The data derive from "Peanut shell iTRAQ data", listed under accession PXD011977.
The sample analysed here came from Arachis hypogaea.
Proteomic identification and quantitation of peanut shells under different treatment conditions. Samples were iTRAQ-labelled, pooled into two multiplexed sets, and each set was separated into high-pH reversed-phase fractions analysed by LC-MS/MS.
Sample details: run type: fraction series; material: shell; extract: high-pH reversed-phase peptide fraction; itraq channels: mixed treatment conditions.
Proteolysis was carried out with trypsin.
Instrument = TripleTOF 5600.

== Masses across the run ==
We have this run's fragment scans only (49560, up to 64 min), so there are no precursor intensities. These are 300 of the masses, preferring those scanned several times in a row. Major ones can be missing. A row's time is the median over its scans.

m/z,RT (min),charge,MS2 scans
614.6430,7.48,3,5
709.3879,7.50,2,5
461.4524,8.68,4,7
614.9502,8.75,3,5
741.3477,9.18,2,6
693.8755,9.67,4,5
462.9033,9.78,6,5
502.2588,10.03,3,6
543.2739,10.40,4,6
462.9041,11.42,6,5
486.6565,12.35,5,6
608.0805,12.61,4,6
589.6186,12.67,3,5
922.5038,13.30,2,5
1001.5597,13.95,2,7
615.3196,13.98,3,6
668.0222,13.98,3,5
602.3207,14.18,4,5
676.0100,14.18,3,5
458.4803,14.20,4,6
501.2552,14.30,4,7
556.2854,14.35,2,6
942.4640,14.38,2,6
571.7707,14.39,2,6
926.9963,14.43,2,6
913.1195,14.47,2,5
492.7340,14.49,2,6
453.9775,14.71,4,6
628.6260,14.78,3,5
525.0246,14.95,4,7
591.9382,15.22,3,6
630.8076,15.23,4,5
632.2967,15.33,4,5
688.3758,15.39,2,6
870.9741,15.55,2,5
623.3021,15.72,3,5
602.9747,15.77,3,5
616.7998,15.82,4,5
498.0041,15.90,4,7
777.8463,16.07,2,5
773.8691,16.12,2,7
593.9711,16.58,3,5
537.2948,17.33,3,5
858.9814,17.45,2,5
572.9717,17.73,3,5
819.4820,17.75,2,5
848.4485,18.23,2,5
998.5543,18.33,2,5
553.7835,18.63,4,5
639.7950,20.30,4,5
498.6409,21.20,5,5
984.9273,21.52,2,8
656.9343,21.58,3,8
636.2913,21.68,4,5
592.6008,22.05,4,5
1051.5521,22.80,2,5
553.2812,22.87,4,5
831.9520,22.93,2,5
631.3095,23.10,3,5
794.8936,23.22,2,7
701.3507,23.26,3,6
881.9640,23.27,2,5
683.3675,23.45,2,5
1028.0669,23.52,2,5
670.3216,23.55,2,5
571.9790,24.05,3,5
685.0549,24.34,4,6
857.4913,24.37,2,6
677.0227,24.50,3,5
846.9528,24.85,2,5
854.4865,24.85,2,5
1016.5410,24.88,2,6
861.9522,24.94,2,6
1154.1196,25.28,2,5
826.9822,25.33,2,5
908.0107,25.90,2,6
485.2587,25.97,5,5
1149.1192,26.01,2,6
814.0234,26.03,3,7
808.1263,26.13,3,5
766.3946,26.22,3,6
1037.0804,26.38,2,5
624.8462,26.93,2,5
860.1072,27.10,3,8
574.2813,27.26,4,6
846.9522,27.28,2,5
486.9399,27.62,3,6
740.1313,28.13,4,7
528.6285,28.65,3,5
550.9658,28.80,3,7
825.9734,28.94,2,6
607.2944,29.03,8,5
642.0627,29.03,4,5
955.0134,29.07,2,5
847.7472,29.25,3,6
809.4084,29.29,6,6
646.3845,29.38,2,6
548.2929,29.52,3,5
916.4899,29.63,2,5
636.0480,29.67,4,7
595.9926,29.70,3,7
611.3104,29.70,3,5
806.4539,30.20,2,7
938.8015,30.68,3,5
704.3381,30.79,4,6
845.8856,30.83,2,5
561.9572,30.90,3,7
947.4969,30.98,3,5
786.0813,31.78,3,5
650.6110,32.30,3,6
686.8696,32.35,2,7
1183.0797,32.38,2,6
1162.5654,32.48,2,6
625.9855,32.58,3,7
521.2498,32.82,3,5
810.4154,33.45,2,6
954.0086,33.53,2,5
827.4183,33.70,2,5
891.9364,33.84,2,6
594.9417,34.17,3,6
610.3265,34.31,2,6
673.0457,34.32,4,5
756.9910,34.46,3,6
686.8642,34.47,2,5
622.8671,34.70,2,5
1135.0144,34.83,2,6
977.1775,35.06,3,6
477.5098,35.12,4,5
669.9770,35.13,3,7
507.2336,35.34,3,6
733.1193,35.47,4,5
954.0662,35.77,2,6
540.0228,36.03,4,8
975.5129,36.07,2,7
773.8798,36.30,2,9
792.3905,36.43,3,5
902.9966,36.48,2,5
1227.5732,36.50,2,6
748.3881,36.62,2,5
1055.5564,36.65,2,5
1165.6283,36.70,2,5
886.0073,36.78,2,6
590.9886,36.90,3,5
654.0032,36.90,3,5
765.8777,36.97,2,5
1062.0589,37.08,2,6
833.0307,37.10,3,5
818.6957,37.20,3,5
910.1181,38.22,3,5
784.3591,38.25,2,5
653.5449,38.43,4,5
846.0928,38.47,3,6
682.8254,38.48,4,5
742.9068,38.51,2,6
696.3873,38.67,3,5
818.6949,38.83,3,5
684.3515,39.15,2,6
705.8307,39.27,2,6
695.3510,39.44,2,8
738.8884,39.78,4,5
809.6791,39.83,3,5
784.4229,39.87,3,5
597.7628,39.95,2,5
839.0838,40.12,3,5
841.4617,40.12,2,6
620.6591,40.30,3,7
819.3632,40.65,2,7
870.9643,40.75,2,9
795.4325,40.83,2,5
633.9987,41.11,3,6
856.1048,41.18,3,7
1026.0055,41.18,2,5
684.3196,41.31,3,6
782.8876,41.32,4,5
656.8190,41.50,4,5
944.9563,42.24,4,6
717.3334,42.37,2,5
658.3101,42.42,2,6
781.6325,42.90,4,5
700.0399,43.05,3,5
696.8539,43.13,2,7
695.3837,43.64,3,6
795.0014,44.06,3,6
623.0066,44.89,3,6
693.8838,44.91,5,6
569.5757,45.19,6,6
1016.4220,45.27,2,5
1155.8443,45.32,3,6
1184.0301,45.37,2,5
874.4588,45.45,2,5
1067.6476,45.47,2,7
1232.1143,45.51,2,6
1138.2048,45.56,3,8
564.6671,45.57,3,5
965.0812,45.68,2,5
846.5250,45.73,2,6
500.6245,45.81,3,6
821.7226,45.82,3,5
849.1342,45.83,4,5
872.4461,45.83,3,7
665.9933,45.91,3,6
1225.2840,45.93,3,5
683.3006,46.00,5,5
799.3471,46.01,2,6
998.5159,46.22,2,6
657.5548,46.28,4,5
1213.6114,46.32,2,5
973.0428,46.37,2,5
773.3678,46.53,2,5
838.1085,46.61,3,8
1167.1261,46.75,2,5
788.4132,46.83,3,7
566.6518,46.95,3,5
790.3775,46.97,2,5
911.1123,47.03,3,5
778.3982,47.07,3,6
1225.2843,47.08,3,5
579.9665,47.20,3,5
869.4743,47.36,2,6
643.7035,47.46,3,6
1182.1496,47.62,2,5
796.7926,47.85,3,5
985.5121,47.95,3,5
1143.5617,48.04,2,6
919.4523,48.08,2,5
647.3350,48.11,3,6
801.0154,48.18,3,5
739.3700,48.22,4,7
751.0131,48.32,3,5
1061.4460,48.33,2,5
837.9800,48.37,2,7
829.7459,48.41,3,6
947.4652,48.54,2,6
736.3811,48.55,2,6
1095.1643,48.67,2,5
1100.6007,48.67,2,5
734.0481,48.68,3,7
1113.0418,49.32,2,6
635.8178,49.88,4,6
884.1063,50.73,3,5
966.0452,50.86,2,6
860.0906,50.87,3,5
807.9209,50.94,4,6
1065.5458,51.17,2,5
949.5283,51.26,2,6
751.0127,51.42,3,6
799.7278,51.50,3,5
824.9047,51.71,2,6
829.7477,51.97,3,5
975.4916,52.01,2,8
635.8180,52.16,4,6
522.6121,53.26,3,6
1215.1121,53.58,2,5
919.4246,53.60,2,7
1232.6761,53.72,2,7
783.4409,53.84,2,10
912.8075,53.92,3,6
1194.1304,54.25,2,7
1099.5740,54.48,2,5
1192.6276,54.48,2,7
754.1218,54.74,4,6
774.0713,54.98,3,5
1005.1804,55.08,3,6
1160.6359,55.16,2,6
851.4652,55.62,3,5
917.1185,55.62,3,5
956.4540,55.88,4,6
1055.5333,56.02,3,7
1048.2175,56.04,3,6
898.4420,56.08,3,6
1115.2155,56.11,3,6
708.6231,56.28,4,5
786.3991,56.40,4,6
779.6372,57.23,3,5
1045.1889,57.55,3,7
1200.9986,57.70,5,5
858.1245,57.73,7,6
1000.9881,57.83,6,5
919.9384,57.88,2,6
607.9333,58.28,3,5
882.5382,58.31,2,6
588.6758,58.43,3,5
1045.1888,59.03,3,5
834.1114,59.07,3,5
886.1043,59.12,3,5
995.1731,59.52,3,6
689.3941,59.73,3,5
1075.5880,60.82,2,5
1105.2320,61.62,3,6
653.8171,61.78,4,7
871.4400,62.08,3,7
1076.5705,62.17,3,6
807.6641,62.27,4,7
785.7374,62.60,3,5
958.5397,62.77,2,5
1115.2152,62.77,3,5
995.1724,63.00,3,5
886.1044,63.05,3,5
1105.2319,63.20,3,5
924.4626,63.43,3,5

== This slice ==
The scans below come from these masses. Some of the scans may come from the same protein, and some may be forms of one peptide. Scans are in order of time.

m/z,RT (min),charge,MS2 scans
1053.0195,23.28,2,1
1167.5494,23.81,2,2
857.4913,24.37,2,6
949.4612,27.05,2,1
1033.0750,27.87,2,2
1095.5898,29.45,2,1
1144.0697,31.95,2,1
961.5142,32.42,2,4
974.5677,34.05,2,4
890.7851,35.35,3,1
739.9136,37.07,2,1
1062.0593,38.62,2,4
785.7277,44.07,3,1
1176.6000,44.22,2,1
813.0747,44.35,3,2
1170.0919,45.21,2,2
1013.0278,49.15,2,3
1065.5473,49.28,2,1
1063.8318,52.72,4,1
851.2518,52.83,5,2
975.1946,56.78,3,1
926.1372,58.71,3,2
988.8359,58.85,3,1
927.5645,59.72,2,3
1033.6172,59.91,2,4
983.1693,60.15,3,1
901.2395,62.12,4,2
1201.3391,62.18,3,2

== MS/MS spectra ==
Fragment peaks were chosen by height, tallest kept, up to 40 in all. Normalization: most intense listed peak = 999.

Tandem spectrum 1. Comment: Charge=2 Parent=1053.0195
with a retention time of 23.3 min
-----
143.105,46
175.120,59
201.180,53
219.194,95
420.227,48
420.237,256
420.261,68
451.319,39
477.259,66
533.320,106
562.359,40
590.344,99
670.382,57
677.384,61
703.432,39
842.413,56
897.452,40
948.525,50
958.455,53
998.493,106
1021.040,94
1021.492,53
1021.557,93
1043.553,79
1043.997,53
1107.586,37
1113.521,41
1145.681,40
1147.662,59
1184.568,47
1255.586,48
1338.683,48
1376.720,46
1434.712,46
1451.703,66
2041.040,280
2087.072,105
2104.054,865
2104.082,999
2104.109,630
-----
Suggested sequence: [+304.2054]-DGILM[+15.9949]AADTGGSYGSTLR (prob. 0.99)
Protein: Proteasome subunit beta (Ahy_A06g027479, A0A445CNU0)
Assigned peaks: 175.120 is y1, 420.237 is b1, 477.259 is b2, 533.320 is y5, 562.359 is a3, 590.344 is b3, 703.432 is b4, 897.452 is y9, 998.493 is y10, 1021.040 is p-CH4SO^2+, 1021.557 is p-CH4SO^2+ M+1, 1043.997 is p-H2O^2+, 1107.586 is b8, 1113.521 is y11, 1184.568 is y12, 1255.586 is y13, 1451.703 is y15-CH4SO

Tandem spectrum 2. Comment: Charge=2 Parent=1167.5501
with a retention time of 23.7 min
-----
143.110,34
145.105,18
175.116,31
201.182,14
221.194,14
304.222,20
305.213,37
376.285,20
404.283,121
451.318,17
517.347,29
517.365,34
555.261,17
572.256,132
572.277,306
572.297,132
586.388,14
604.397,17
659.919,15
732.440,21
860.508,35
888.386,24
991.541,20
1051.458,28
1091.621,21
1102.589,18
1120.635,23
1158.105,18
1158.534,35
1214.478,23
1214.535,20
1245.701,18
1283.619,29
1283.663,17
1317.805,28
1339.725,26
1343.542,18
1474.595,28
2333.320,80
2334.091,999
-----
Suggested sequence: [+304.2054]-VLSQQMEYYSNDPNADR (prob. 0.99)
Protein: Vesicle-associated membrane protein (Ahy_A07g031484, A0A445C3Z9)
Assigned peaks: 175.116 is y1, 305.213 is whole tag, 376.285 is a1, 404.283 is b1, 517.365 is b2, 555.261 is y5-NH3, 572.277 is y5, 586.388 is b3-H2O, 604.397 is b3, 732.440 is b4, 860.508 is b5, 888.386 is y8, 991.541 is b6, 1051.458 is y9, 1102.589 is b7-H2O, 1120.635 is b7, 1158.534 is p-H2O^2+, 1214.535 is y10, 1283.663 is b8, 1343.542 is y11, 1474.595 is y12, 2334.091 is p

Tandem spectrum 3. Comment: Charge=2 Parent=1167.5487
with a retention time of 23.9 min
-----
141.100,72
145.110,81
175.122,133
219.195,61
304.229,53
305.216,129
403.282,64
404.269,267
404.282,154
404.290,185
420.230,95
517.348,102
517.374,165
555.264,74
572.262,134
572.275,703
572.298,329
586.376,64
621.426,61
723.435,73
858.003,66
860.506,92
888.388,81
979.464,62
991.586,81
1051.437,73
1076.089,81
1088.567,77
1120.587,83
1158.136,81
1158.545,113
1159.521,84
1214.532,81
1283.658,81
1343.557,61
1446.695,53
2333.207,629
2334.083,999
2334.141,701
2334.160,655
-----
Same precursor as scan 2 and at about the same time. Shared peaks include scan 2's b5, b8, y1, y5, y8, y9, y10 and y11.
Suggested sequence: [+304.2054]-VLSQQMEYYSNDPNADR (prob. 0.99)
Protein: Vesicle-associated membrane protein (Ahy_A07g031484, A0A445C3Z9)
Assigned peaks: 175.122 is y1, 305.216 is whole tag, 404.282 is b1, 517.374 is b2, 555.264 is y5-NH3, 572.275 is y5, 586.376 is b3-H2O, 860.506 is b5, 888.388 is y8, 991.586 is b6, 1051.437 is y9, 1120.587 is b7, 1158.545 is p-H2O^2+, 1214.532 is y10, 1283.658 is b8, 1343.557 is y11, 1446.695 is b9, 2334.083 is p

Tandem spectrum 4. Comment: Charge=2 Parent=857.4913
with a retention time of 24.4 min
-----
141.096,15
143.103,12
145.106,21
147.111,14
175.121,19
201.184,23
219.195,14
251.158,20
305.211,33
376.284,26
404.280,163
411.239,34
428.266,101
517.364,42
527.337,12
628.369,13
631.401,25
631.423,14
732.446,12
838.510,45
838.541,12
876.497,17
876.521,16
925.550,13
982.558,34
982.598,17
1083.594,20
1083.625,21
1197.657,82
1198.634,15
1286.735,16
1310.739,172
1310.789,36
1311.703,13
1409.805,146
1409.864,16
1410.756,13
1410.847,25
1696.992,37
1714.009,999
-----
Suggested sequence: [+304.2054]-VLNTGSPITVPVGR (prob. 0.99)
Protein: ATP synthase subunit beta (Ahy_B09g099922, A0A444XW75)
Assigned peaks: 175.121 is y1, 305.211 is whole tag, 376.284 is a1, 404.280 is b1, 411.239 is y4-NH3, 428.266 is y4, 517.364 is b2, 527.337 is y5, 628.369 is y6, 631.401 is b3, 732.446 is b4, 838.510 is y8, 876.521 is b6, 925.550 is y9, 982.558 is y10, 1083.625 is y11, 1197.657 is y12, 1286.735 is b10, 1310.739 is y13, 1714.009 is p

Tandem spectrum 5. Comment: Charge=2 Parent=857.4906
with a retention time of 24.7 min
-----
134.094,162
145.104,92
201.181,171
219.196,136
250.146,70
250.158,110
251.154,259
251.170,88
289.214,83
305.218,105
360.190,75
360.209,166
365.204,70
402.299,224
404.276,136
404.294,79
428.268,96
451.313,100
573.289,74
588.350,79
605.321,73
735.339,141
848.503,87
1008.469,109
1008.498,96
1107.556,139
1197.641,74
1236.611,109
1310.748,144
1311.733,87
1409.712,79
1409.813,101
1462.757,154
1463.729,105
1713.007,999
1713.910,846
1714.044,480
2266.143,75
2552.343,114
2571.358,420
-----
Same precursor as scan 4 and at about the same time. Shared peaks include that scan's b1, y4, y12 and y13.
Suggested sequence: [+304.2054]-VLNTGSPITVPVGR (prob. 0.60)
Protein: ATP synthase subunit beta (Ahy_B09g099922, A0A444XW75), if the peptide is right
Assigned peaks: 305.218 is whole tag, 404.276 is b1, 428.268 is y4, 848.503 is p-H2O^2+, 1197.641 is y12, 1310.748 is y13, 1311.733 is y13 M+1

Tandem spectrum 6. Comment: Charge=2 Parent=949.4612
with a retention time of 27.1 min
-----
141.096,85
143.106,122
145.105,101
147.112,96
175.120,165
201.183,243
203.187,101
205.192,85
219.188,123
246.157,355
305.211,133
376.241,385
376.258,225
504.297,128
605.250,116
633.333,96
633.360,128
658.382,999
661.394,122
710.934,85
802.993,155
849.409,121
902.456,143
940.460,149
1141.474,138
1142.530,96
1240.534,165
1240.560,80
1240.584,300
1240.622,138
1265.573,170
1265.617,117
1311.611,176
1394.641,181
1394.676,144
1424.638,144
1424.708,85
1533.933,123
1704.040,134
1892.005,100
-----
Suggested sequence: [+304.2054]-AQESEFEDALVEAR (prob. 0.99)
Protein: Protein kinase domain-containing protein (Ahy_A07g035820, A0A445CEJ0)
Assigned peaks: 175.120 is y1, 246.157 is y2, 305.211 is whole tag, 376.258 is b1, 504.297 is b2, 633.360 is b3, 658.382 is y6, 849.409 is b5, 902.456 is y8, 940.460 is p-H2O^2+, 1240.560 is b8, 1265.617 is y11, 1311.611 is b9, 1394.641 is y12, 1424.708 is b10

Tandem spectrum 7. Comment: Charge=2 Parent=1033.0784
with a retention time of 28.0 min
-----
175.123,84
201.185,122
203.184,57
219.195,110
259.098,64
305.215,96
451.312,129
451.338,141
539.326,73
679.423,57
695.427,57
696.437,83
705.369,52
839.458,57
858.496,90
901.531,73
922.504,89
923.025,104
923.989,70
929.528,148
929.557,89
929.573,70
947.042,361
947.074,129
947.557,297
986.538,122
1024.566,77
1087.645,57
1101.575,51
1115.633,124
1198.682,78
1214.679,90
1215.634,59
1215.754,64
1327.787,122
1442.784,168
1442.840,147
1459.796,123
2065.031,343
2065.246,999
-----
Suggested sequence: [+304.2054]-NK[+304.2054]IDFLSLSYTR (prob. 0.90)
Protein: a variant or close relative of Pyruvate kinase (Ahy_B02g059973, A0A445AHK9)
Assigned peaks: 175.123 is y1, 305.215 is whole tag, 839.458 is y7, 986.538 is y8, 1024.566 is p-NH3^2+, 1101.575 is y9, 1214.679 is y10, 2065.246 is p

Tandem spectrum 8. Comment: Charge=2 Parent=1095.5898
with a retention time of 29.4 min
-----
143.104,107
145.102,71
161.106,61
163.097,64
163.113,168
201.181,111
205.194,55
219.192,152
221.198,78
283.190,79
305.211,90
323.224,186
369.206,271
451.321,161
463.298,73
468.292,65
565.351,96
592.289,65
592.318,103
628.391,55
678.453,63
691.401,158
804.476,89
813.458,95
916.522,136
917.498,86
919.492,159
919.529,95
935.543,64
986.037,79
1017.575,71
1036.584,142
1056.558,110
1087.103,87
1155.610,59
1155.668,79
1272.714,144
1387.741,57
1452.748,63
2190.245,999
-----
Suggested sequence: [+304.2054]-SAEVINHVTQELGGK[+304.2054] (prob. 0.99)
Protein: Lactoylglutathione lyase (Ahy_A04g021207, A0A445DJL0)
Assigned peaks: 305.211 is whole tag, 451.321 is y1, 463.298 is b2, 565.351 is y3, 592.318 is b3, 678.453 is y4, 691.401 is b4, 804.476 is b5, 813.458 is b12^2+, 935.543 is y6, 1036.584 is y7, 1087.103 is p-NH3^2+, 1272.714 is y9, 2190.245 is p

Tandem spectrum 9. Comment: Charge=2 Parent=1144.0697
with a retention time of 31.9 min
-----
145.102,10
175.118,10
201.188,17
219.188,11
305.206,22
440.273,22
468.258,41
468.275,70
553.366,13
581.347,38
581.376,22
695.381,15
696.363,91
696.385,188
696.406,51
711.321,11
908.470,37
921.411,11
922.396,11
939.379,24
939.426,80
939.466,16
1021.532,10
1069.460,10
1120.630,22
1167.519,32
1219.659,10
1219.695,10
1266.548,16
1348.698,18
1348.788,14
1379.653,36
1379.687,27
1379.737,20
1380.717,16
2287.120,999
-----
Suggested sequence: [+304.2054]-YIDPDLVVEPMSSTSSSR (prob. 0.99)
Protein: Transmembrane protein 33 homolog (Ahy_Scaffold8g108454, A0A444WP01)
Assigned peaks: 175.118 is y1, 305.206 is whole tag, 440.273 is a1, 468.275 is b1, 553.366 is a2, 581.347 is b2, 696.385 is b3, 711.321 is y7, 908.470 is b5, 921.411 is y9-H2O, 922.396 is y9-NH3, 939.426 is y9, 1021.532 is b6, 1120.630 is b7, 1167.519 is y11, 1219.695 is b8, 1348.698 is b9, 1379.687 is y13, 2287.120 is p

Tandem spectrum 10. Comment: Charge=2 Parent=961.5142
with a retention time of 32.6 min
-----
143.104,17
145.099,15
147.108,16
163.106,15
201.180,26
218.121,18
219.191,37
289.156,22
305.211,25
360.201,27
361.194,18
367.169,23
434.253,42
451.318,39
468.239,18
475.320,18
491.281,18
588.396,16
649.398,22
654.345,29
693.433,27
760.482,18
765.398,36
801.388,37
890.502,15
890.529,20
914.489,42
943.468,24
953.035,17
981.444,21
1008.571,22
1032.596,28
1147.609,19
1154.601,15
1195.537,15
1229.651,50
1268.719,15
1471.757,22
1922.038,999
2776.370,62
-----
Suggested sequence: [+304.2054]-EGYFITVDIEK[+304.2054] (prob. 0.99)
Protein: DnaJ protein ERDJ3B (Ahy_B09g095314, A0A444XE94)
Assigned peaks: 305.211 is whole tag, 434.253 is b1, 451.318 is y1, 491.281 is b2, 654.345 is b3, 693.433 is y3, 801.388 is b4, 890.502 is y5-NH3, 914.489 is b5, 953.035 is p-NH3^2+, 1008.571 is y6, 1229.651 is b8, 1268.719 is y8, 1471.757 is b10

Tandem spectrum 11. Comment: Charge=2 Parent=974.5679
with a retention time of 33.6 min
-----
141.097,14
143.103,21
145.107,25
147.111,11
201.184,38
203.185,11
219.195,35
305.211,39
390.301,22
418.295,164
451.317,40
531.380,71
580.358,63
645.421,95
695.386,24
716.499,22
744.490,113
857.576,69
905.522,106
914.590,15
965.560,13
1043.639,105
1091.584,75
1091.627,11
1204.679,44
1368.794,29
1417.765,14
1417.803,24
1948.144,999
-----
Suggested sequence: [+304.2054]-IINVIGEPIDEK[+304.2054] (prob. 0.99)
Protein: ATP synthase subunit beta (Ahy_B09g099922, A0A444XW75)
Assigned peaks: 305.211 is whole tag, 390.301 is a1, 418.295 is b1, 451.317 is y1, 531.380 is b2, 580.358 is y2, 645.421 is b3, 695.386 is y3, 716.499 is a4, 744.490 is b4, 857.576 is b5, 905.522 is y5, 914.590 is b6, 1043.639 is b7, 1091.584 is y7, 1204.679 is y8, 1368.794 is b10, 1417.765 is y10, 1948.144 is p

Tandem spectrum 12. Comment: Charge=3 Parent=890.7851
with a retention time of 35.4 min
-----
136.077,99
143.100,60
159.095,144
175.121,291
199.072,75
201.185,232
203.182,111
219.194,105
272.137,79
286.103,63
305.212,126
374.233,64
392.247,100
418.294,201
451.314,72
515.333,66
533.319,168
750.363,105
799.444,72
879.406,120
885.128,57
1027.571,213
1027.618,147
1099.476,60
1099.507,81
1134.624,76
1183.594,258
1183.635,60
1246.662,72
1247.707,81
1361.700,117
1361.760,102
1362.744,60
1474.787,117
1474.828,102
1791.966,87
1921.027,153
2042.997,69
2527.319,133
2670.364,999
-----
Suggested sequence: [+304.2054]-SGWDEYGIAFGRPSTNIIINR (prob. 0.90)
Protein: Pectate lyase superfamily protein domain-containing protein (Ahy_B06g080799, A0A444YJ72)
Assigned peaks: 136.077 is immonium Y, 159.095 is immonium W, 175.121 is y1, 272.137 is y2-NH3, 305.212 is whole tag, 392.247 is b1, 515.333 is y4, 750.363 is b4, 879.406 is b5, 885.128 is p-NH3^3+, 1027.571 is y9, 1099.507 is b7, 1791.966 is y16, 1921.027 is y17, 2042.997 is b16

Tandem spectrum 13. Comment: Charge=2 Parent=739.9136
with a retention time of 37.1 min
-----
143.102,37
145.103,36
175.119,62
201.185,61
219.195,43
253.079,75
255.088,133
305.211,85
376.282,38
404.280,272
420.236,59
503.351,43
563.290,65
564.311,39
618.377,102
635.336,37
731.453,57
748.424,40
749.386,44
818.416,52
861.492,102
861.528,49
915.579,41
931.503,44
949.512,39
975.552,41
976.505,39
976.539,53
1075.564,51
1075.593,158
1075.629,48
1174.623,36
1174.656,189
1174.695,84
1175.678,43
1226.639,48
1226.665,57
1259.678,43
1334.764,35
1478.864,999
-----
Suggested sequence: [+304.2054]-VVDLLAPYQ[+0.9840]R (prob. 0.95)
Protein: ATP synthase subunit beta (Ahy_B09g099922, A0A444XW75)
Assigned peaks: 175.119 is y1, 305.211 is whole tag, 376.282 is a1, 404.280 is b1, 503.351 is b2, 618.377 is b3, 635.336 is y5, 731.453 is b4, 748.424 is y6, 861.492 is y7, 915.579 is b6, 976.505 is y8, 1075.564 is y9, 1175.678 is b8, 1478.864 is p

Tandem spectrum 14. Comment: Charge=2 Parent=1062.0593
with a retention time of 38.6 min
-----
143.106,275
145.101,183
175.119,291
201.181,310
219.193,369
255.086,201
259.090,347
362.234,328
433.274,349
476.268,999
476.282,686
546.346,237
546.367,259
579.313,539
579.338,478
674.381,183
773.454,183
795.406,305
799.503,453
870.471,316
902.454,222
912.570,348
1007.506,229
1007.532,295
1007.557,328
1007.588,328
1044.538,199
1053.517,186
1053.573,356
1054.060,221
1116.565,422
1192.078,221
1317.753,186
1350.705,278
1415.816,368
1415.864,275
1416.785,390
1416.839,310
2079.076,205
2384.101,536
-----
Suggested sequence: [+304.2054]-GNPTVEVDLVTDQLYR (prob. 0.99)
Protein: phosphopyruvate hydratase (Ahy_B10g105156, A0A444X7E6)
Assigned peaks: 175.119 is y1, 362.234 is b1, 476.282 is b2, 579.313 is y4, 674.381 is b4, 773.454 is b5, 795.406 is y6, 1007.557 is y8, 1053.573 is p-NH3^2+, 1054.060 is p-NH3^2+ M+1, 1116.565 is b8, 1350.705 is y11

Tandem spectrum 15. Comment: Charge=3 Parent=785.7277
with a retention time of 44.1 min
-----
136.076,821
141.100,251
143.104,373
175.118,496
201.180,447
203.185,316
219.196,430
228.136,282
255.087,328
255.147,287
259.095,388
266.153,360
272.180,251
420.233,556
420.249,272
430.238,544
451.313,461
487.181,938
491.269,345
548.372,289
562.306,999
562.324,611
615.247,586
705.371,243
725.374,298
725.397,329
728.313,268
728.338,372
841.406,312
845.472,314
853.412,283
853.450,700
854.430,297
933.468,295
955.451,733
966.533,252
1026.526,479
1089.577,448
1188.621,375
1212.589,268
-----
Suggested sequence: [+304.2054]-DAAYQIINDELM[+15.9949]LDGTPR (prob. 0.99)
Protein: Glutamate decarboxylase (Ahy_B05g075661, A0A444Z1P6)
Assigned peaks: 136.076 is immonium Y, 175.118 is y1, 255.147 is y2-NH3, 272.180 is y2, 420.233 is b1, 430.238 is y4, 491.269 is b2, 562.306 is b3, 725.374 is b4, 853.450 is b5, 966.533 is b6, 1212.589 is y11-CH4SO

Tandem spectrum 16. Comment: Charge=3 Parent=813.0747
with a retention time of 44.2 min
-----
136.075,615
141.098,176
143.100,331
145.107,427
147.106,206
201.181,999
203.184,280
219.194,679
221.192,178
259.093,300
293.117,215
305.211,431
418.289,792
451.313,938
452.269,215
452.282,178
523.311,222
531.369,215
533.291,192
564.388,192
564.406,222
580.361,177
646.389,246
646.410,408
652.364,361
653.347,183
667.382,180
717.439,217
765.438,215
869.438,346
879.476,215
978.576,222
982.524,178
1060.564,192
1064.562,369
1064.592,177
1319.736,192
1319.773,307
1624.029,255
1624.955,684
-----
Suggested sequence: [+304.2054]-FAEINNAYEVLSDSEK[+304.2054] (prob. 0.99)
Protein: DnaJ protein ERDJ3B (Ahy_B09g095314, A0A444XE94)
Assigned peaks: 136.075 is immonium Y, 305.211 is whole tag, 451.313 is y1, 452.282 is b1, 523.311 is b2, 580.361 is y2, 652.364 is b3, 667.382 is y3, 765.438 is b4, 869.438 is y5, 879.476 is b5, 982.524 is y6, 1064.562 is b7
Further peaks fit a co-eluting peptide: [+304.2054]-LLDAVEDLK[+304.2054] [z=2] - 531.369 is b2, 564.388 is y2, 646.410 is b3, 717.439 is b4, 978.576 is y6, 1060.564 is b7

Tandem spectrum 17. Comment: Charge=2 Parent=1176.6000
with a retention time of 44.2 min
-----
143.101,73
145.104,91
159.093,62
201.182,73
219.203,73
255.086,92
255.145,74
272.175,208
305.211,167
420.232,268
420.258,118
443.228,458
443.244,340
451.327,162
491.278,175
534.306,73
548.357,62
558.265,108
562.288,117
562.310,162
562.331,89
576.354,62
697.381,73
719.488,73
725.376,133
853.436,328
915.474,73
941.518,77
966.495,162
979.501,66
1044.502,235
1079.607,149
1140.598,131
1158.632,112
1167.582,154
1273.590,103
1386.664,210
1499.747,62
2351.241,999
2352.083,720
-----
Suggested sequence: [+304.2054]-DAAYQIINDELMLDGNPR (prob. 0.99)
Protein: a variant or close relative of Glutamate decarboxylase (Ahy_B05g075661, A0A444Z1P6)
Assigned peaks: 255.145 is y2-NH3, 272.175 is y2, 305.211 is whole tag, 420.232 is b1, 443.244 is y4, 491.278 is b2, 534.306 is a3, 558.265 is y5, 562.310 is b3, 697.381 is a4, 725.376 is b4, 853.436 is b5, 915.474 is y8, 1044.502 is y9, 1079.607 is b7, 1167.582 is p-H2O^2+, 1273.590 is y11, 1386.664 is y12, 1499.747 is y13

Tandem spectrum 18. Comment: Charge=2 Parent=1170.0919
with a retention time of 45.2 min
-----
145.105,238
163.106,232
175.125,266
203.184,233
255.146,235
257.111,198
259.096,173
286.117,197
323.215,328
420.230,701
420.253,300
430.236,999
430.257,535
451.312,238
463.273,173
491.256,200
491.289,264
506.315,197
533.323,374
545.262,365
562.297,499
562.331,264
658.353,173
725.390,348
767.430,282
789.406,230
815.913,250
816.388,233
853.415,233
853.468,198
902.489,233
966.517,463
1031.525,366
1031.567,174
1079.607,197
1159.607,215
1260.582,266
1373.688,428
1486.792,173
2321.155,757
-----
Against scan 15, this peptide measures about 15.99 Da lighter. The peaks in common include scan 15's b1, b4, b6 and y4.
Suggested sequence: [+304.2054]-DAAYQIINDELMLDGTPR (prob. 0.99)
Protein: Glutamate decarboxylase (Ahy_B05g075661, A0A444Z1P6)
Assigned peaks: 175.125 is y1, 255.146 is y2-NH3, 420.230 is b1, 430.236 is y4, 463.273 is a2, 491.289 is b2, 545.262 is y5, 562.331 is b3, 658.353 is y6, 725.390 is b4, 789.406 is y7, 853.415 is b5, 902.489 is y8, 966.517 is b6, 1031.525 is y9, 1079.607 is b7, 1260.582 is y11, 1373.688 is y12, 1486.792 is y13

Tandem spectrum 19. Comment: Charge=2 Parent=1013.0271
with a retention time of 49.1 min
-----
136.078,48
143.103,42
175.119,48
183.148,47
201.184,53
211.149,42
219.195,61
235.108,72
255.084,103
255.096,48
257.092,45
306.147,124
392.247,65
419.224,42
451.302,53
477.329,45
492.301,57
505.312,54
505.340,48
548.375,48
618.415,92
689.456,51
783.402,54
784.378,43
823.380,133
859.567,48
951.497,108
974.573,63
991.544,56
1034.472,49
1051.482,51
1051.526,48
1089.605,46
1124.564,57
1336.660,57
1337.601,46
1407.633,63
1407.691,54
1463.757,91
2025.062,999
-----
Suggested sequence: [+304.2054]-SILAGLDLN[+0.9840]C[+57.0215]GNFLGR (prob. 0.90); alternatively [+304.2054]-SILAGLDLNC[+57.0215]GN[+0.9840]FLGR (prob. 0.05)
Positional isomers that this scan does not fully resolve.
Protein: Fibronectin type III-like domain-containing protein (Ahy_B03g062198, A0A444ZTH0)
Assigned peaks (best match): 175.119 is y1, 392.247 is b1, 477.329 is a2, 492.301 is y4, 505.340 is b2, 618.415 is b3, 689.456 is b4, 823.380 is y7, 859.567 is b6, 974.573 is b7, 1034.472 is y9-NH3, 1051.482 is y9, 1336.660 is y12, 1407.691 is y13

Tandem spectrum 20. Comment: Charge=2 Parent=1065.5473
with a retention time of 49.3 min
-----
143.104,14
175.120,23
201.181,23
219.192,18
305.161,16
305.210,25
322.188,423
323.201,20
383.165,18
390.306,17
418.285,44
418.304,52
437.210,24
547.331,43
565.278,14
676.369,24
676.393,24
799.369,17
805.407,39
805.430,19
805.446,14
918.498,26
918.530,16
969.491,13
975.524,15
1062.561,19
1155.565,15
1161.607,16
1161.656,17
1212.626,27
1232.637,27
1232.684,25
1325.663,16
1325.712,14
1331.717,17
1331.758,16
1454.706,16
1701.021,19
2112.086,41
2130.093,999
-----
Suggested sequence: [+304.2054]-IEEELGSVRYAGEAFR (prob. 0.99)
Protein: phosphopyruvate hydratase (Ahy_B10g105156, A0A444X7E6)
Assigned peaks: 175.120 is y1, 305.161 is y2-NH3, 305.210 is whole tag, 322.188 is y2, 390.306 is a1, 418.304 is b1, 547.331 is b2, 676.393 is b3, 805.430 is b4, 918.498 is b5, 969.491 is y8, 975.524 is b6, 1062.561 is b7, 1155.565 is y10, 1161.607 is b8, 1212.626 is y11, 1325.712 is y12, 1454.706 is y13, 2130.093 is p

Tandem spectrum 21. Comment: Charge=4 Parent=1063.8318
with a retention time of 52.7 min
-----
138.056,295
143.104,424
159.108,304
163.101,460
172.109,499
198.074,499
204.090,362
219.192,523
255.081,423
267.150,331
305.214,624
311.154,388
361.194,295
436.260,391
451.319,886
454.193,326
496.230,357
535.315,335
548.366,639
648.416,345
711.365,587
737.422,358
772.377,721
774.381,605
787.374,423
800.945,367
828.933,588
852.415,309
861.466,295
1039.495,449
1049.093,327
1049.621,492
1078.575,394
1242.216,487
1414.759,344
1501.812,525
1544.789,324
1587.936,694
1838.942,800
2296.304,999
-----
Suggested sequence: [+304.2054]-MVLAASGVDHEELLSVAEPLLADLPNVPRPHEPK[+304.2054] (prob. 0.90)
Protein: Complex III subunit II (Ahy_A09g046408, A0A445BPS9)
Assigned peaks: 305.214 is whole tag, 436.260 is b1, 451.319 is y1, 535.315 is b2, 548.366 is y2, 648.416 is b3, 772.377 is b12^2+, 828.933 is b13^2+, 1049.093 is y16^2+, 1049.621 is y6-H2O, 1078.575 is b18^2+, 1242.216 is y20^2+, 1414.759 is b11, 1544.789 is b27^2+, 1587.936 is y11, 1838.942 is b15-H2O

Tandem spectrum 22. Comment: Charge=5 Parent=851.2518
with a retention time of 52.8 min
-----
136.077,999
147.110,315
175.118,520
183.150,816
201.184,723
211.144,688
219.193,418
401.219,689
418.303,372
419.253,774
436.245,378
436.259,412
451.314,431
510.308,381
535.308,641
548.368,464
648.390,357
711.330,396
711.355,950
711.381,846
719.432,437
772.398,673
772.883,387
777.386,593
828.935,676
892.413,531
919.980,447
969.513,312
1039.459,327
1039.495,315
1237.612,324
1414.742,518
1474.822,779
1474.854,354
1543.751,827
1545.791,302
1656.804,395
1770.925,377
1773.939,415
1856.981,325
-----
Same neutral mass as scan 21, at another charge and at about the same time. The peaks in common include that scan's b1, b2, b11, b13^2+, y1 and y2.
Suggested sequence: [+304.2054]-MVLAASGVDHEELLSVAEPLLADLPNVPRPHEPK[+304.2054] (prob. 0.90)
Protein: Complex III subunit II (Ahy_A09g046408, A0A445BPS9)
Assigned peaks: 436.259 is b1, 451.314 is y1, 535.308 is b2, 548.368 is y2, 648.390 is b3, 719.432 is b4, 772.398 is b12^2+, 828.935 is b13^2+, 919.980 is b15-H2O^2+, 969.513 is b16-H2O^2+, 1414.742 is b11, 1474.854 is y10, 1543.751 is b12, 1656.804 is b13, 1773.939 is y13, 1856.981 is b15
Further peaks fit a co-eluting peptide: [+304.2054]-NYEPPANFYYEVNDDSPIVQDDVNLFDYNVPER [z=5] - 175.118 is y1, 711.355 is b3, 777.386 is y6, 892.413 is y7, 1237.612 is b8

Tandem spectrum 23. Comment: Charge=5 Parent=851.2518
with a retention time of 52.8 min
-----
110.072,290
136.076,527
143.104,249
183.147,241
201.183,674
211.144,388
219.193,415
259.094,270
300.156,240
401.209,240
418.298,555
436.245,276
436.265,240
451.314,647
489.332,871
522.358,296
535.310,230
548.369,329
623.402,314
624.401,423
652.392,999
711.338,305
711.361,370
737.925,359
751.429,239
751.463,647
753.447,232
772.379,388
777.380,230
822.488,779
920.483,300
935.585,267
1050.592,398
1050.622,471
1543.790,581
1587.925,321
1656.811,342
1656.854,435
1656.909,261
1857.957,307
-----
Same precursor as scan 22 and at about the same time. Shared peaks include that scan's b2, y1 and y2.
Suggested sequence: [+304.2054]-MVLAASGVDHEELLSVAEPLLADLPNVPRPHEPK[+304.2054] (prob. 0.60)
Protein: Complex III subunit II (Ahy_A09g046408, A0A445BPS9), if the peptide is right
Assigned peaks: 110.072 is immonium H, 300.156 is internal VAE, 436.245 is b1, 451.314 is y1, 535.310 is b2, 548.369 is y2, 737.925 is y10^2+, 772.379 is b12^2+, 1050.592 is y6-NH3, 1543.790 is b12, 1587.925 is y11, 1656.854 is b13

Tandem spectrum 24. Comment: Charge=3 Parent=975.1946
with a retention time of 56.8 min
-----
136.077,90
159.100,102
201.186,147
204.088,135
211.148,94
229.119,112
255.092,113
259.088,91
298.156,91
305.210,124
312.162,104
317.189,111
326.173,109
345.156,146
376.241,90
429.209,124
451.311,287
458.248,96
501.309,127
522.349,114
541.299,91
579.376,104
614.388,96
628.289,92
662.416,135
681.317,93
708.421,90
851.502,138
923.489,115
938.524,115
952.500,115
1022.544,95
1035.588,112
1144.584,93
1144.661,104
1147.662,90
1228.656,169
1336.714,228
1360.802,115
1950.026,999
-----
Suggested sequence: [+304.2054]-GNLYVTFEVLFPTSLTEEQK[+304.2054] (prob. 0.90)
Protein: DnaJ protein ERDJ3B (Ahy_B09g095314, A0A444XE94)
Assigned peaks: 136.077 is immonium Y, 305.210 is whole tag, 451.311 is y1, 579.376 is y2, 708.421 is y3, 851.502 is b5, 938.524 is y5, 1228.656 is b8, 1336.714 is y9

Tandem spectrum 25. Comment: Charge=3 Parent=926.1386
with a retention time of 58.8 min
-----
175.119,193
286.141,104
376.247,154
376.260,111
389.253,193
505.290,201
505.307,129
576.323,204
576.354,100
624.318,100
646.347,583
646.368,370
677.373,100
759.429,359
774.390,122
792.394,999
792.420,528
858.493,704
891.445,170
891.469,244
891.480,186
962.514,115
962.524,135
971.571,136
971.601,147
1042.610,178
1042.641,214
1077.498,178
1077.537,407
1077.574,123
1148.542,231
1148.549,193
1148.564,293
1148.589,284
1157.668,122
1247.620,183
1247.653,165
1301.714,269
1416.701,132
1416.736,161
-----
Suggested sequence: [+304.2054]-AEATDVAN[+0.9840]AVLDGSDAIVLGAETLR (prob. 0.99)
Protein: Pyruvate kinase (Ahy_B02g059973, A0A445AHK9)
Assigned peaks: 175.119 is y1, 286.141 is internal DVA, 376.247 is b1, 389.253 is y3, 505.290 is b2, 576.323 is b3, 646.347 is y6, 677.373 is b4, 759.429 is y7, 774.390 is b5-H2O, 792.394 is b5, 858.493 is y8, 891.469 is b6, 962.514 is b7, 971.601 is y9, 1042.610 is y10, 1077.537 is b8, 1148.564 is b9, 1157.668 is y11, 1247.653 is b10, 1301.714 is y13, 1416.736 is y14

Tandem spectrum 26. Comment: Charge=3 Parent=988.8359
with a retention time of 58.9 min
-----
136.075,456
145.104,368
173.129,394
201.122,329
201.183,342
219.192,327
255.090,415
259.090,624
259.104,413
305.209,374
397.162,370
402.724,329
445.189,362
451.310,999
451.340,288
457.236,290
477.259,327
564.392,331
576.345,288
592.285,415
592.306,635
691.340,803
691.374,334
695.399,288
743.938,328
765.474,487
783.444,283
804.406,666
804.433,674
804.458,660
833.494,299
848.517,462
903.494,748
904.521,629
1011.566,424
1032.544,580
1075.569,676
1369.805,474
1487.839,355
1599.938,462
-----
Suggested sequence: [+304.2054]-GDDVIVELDASLEDLYM[+15.9949]GGSLK[+304.2054] at M+1 (prob. 0.90)
Protein: a variant or close relative of DnaJ protein ERDJ3B (Ahy_B09g095314, A0A444XE94)
Assigned peaks: 136.075 is immonium Y, 305.209 is whole tag, 445.189 is internal SLED, 451.310 is y1, 477.259 is b2, 564.392 is y2, 592.285 is b3, 691.340 is b4, 765.474 is y5, 804.433 is b5, 848.517 is y6-CH4SO, 903.494 is b6, 1011.566 is y7-CH4SO, 1032.544 is b7, 1075.569 is y7

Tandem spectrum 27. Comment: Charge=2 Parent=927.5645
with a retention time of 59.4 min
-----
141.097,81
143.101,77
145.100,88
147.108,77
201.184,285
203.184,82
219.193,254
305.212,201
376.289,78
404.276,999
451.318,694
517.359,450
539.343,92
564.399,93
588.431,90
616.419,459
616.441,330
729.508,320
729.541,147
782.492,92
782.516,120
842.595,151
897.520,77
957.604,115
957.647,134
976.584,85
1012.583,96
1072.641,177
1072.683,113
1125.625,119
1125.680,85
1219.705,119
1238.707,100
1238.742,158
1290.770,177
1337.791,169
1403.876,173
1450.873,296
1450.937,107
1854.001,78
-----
Suggested sequence: [+304.2054]-VLVLLDDFAIK[+304.2054] (prob. 0.99)
Protein: Dolichyl-diphosphooligosaccharide--protein glycosyltransferase 48 kDa subunit (Ahy_B03g068147, A0A445A8R7)
Assigned peaks: 305.212 is whole tag, 376.289 is a1, 404.276 is b1, 451.318 is y1, 517.359 is b2, 564.399 is y2, 588.431 is a3, 616.441 is b3, 729.508 is b4, 782.516 is y4, 842.595 is b5, 897.520 is y5, 957.647 is b6, 1012.583 is y6, 1072.641 is b7, 1125.625 is y7, 1219.705 is b8, 1238.742 is y8, 1290.770 is b9, 1337.791 is y9, 1403.876 is b10, 1450.873 is y10

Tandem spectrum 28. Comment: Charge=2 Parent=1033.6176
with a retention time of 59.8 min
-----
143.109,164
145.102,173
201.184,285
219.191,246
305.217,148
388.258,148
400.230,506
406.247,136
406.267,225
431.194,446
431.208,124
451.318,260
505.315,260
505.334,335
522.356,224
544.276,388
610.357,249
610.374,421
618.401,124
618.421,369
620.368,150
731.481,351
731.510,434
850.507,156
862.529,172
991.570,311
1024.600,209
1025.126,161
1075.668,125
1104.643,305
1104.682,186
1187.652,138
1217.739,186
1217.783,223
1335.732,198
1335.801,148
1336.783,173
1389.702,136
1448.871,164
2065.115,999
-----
Suggested sequence: [+304.2054]-TVLIMELINNVAK[+304.2054] (prob. 0.99)
Protein: ATP synthase subunit beta (Ahy_B09g099922, A0A444XW75)
Assigned peaks: 305.217 is whole tag, 406.267 is b1, 451.318 is y1, 505.334 is b2, 522.356 is y2, 618.421 is b3, 731.510 is b4, 862.529 is b5, 991.570 is b6, 1024.600 is p-H2O^2+, 1025.126 is p-NH3^2+, 1075.668 is y7, 1104.682 is b7, 1187.652 is y8-NH3, 1217.739 is b8, 1335.732 is y9, 1448.871 is y10

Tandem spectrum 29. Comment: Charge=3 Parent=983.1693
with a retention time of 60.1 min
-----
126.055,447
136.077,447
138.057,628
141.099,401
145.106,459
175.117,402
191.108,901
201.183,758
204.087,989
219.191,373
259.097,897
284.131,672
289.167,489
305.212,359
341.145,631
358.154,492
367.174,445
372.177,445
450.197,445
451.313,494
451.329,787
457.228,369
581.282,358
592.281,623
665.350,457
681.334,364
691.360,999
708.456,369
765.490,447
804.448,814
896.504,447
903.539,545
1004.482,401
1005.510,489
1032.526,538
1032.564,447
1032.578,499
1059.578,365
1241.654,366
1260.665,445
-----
Suggested sequence: [+304.2054]-GDDVIVELDASLEDLYMGGSLK[+304.2054] (prob. 0.99)
Protein: a variant or close relative of DnaJ protein ERDJ3B (Ahy_B09g095314, A0A444XE94)
Assigned peaks: 136.077 is immonium Y, 305.212 is whole tag, 451.313 is y1, 457.228 is internal VELD, 592.281 is b3, 691.360 is b4, 708.456 is y4, 765.490 is y5, 804.448 is b5, 896.504 is y6, 903.539 is b6, 1032.564 is b7, 1059.578 is y7, 1260.665 is b9

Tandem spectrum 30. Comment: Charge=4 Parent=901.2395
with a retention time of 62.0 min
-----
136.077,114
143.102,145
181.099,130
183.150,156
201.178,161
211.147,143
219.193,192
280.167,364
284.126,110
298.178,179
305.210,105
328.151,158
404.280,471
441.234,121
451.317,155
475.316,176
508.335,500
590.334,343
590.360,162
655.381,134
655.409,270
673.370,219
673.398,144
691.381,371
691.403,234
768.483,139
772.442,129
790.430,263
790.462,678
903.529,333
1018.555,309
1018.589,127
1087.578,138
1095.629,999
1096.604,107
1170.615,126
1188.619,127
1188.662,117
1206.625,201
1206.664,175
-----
Suggested sequence: [+304.2054]-VADTVLDSTPLSIYTVDSVLLPTELFGK[+304.2054] (prob. 0.90)
Protein: FAS1 domain-containing protein (Ahy_A04g018545, A0A445DDZ5)
Assigned peaks: 136.077 is immonium Y, 183.150 is internal PL-CO, 211.147 is internal PL, 280.167 is internal PLS-H2O, 298.178 is internal PLS, 305.210 is whole tag, 328.151 is internal PTE, 404.280 is b1, 441.234 is internal LPTE, 451.317 is y1, 475.316 is b2, 508.335 is y2, 590.334 is b3, 655.409 is y3, 673.370 is b4-H2O, 691.403 is b4, 768.483 is y4, 772.442 is b5-H2O, 790.462 is b5, 903.529 is b6, 1018.589 is b7, 1087.578 is b8-H2O, 1095.629 is y7, 1188.662 is b9-H2O, 1206.664 is b9

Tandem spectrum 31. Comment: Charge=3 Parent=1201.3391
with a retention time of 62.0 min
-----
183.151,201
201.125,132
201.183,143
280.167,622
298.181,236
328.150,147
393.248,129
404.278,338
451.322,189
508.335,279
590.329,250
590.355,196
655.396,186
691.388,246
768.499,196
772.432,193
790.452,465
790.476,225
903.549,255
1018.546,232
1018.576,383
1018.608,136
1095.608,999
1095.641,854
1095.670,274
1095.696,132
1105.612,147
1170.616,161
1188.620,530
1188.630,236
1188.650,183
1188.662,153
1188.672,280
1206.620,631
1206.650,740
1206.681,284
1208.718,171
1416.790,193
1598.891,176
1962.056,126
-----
The same neutral mass as scan 30, at another charge and at about the same time. Recurring here: that scan's b6, b7, b9, y1, y2, y3, y4 and y7.
Suggested sequence: [+304.2054]-VADTVLDSTPLSIYTVDSVLLPTELFGK[+304.2054] (prob. 0.99)
Protein: FAS1 domain-containing protein (Ahy_A04g018545, A0A445DDZ5)
Assigned peaks: 201.125 is internal TV, 280.167 is internal PLS-H2O, 298.181 is internal PLS, 328.150 is internal PTE, 404.278 is b1, 451.322 is y1, 508.335 is y2, 590.355 is b3, 655.396 is y3, 691.388 is b4, 768.499 is y4, 772.432 is b5-H2O, 790.452 is b5, 903.549 is b6, 1018.576 is b7, 1095.641 is y7, 1105.612 is b8, 1188.650 is b9-H2O, 1206.650 is b9, 1208.718 is y8, 1416.790 is b11, 1598.891 is b13-H2O, 1962.056 is b16-H2O

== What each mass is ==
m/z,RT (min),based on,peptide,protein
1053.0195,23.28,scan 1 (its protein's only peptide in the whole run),[+304.2054]-DGILM[+15.9949]AADTGGSYGSTLR,Proteasome subunit beta (A0A445CNU0) (rests on one peptide)
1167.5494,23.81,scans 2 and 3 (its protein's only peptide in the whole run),[+304.2054]-VLSQQMEYYSNDPNADR,Vesicle-associated membrane protein (A0A445C3Z9) (rests on one peptide)
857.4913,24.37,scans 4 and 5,[+304.2054]-VLNTGSPITVPVGR,ATP synthase subunit beta (A0A444XW75)
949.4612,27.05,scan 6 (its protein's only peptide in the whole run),[+304.2054]-AQESEFEDALVEAR,Protein kinase domain-containing protein (A0A445CEJ0) (rests on one peptide)
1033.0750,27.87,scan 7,[+304.2054]-NK[+304.2054]IDFLSLSYTR,a variant or close relative of Pyruvate kinase (A0A445AHK9)
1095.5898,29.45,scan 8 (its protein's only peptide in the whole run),[+304.2054]-SAEVINHVTQELGGK[+304.2054],Lactoylglutathione lyase (A0A445DJL0) (rests on one peptide)
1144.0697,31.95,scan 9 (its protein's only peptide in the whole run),[+304.2054]-YIDPDLVVEPMSSTSSSR,Transmembrane protein 33 homolog (A0A444WP01) (rests on one peptide)
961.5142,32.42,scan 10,[+304.2054]-EGYFITVDIEK[+304.2054],DnaJ protein ERDJ3B (A0A444XE94)
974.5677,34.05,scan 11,[+304.2054]-IINVIGEPIDEK[+304.2054],ATP synthase subunit beta (A0A444XW75)
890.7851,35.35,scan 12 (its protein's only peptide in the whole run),[+304.2054]-SGWDEYGIAFGRPSTNIIINR,Pectate lyase superfamily protein domain-containing protein (A0A444YJ72) (rests on one peptide)
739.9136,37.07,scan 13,[+304.2054]-VVDLLAPYQ[+0.9840]R,ATP synthase subunit beta (A0A444XW75)
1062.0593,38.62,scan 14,[+304.2054]-GNPTVEVDLVTDQLYR,phosphopyruvate hydratase (A0A444X7E6)
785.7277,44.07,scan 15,[+304.2054]-DAAYQIINDELM[+15.9949]LDGTPR,Glutamate decarboxylase (A0A444Z1P6)
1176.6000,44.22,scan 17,[+304.2054]-DAAYQIINDELMLDGNPR,a variant or close relative of Glutamate decarboxylase (A0A444Z1P6)
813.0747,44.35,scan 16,[+304.2054]-FAEINNAYEVLSDSEK[+304.2054],DnaJ protein ERDJ3B (A0A444XE94)
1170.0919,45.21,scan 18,[+304.2054]-DAAYQIINDELMLDGTPR,Glutamate decarboxylase (A0A444Z1P6)
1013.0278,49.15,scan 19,[+304.2054]-SILAGLDLN[+0.9840]C[+57.0215]GNFLGR (site uncertain),Fibronectin type III-like domain-containing protein (A0A444ZTH0)
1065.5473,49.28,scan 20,[+304.2054]-IEEELGSVRYAGEAFR,phosphopyruvate hydratase (A0A444X7E6)
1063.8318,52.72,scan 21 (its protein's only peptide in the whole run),[+304.2054]-MVLAASGVDHEELLSVAEPLLADLPNVPRPHEPK[+304.2054],Complex III subunit II (A0A445BPS9) (rests on one peptide)
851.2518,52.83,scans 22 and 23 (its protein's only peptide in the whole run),[+304.2054]-MVLAASGVDHEELLSVAEPLLADLPNVPRPHEPK[+304.2054],Complex III subunit II (A0A445BPS9) (rests on one peptide)
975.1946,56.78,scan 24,[+304.2054]-GNLYVTFEVLFPTSLTEEQK[+304.2054],DnaJ protein ERDJ3B (A0A444XE94)
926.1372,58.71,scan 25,[+304.2054]-AEATDVAN[+0.9840]AVLDGSDAIVLGAETLR,Pyruvate kinase (A0A445AHK9)
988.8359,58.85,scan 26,[+304.2054]-GDDVIVELDASLEDLYM[+15.9949]GGSLK[+304.2054] at M+1,a variant or close relative of DnaJ protein ERDJ3B (A0A444XE94)
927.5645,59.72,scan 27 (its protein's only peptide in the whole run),[+304.2054]-VLVLLDDFAIK[+304.2054],Dolichyl-diphosphooligosaccharide--protein glycosyltransferase 48 kDa subunit (A0A445A8R7) (rests on one peptide)
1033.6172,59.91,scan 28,[+304.2054]-TVLIMELINNVAK[+304.2054],ATP synthase subunit beta (A0A444XW75)
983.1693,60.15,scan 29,[+304.2054]-GDDVIVELDASLEDLYMGGSLK[+304.2054],a variant or close relative of DnaJ protein ERDJ3B (A0A444XE94)
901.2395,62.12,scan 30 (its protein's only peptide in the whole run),[+304.2054]-VADTVLDSTPLSIYTVDSVLLPTELFGK[+304.2054],FAS1 domain-containing protein (A0A445DDZ5) (rests on one peptide)
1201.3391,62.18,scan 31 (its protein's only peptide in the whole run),[+304.2054]-VADTVLDSTPLSIYTVDSVLLPTELFGK[+304.2054],FAS1 domain-containing protein (A0A445DDZ5) (rests on one peptide)

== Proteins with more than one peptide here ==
- Scans 4, 11, 13 and 28: 4 peptides of ATP synthase subunit beta (Ahy_B09g099922, A0A444XW75). These scans cover residues 154-167, 173-184, 228-237 and 252-264 of its 570 residues. Scan 5 may belong here too.
- Scans 7 and 25: 2 peptides of Pyruvate kinase (Ahy_B02g059973, A0A445AHK9) or of its close relatives.
- Scans 10, 16, 24, 26 and 29: 4 peptides of DnaJ protein ERDJ3B (Ahy_B09g095314, A0A444XE94) or of its close relatives.
- Scans 14 and 20: 2 peptides of phosphopyruvate hydratase (Ahy_B10g105156, A0A444X7E6). These scans cover residues 77-92 and 473-488 of its 490 residues.
- Scans 15, 17 and 18: 2 peptides of Glutamate decarboxylase (Ahy_B05g075661, A0A444Z1P6) or of its close relatives.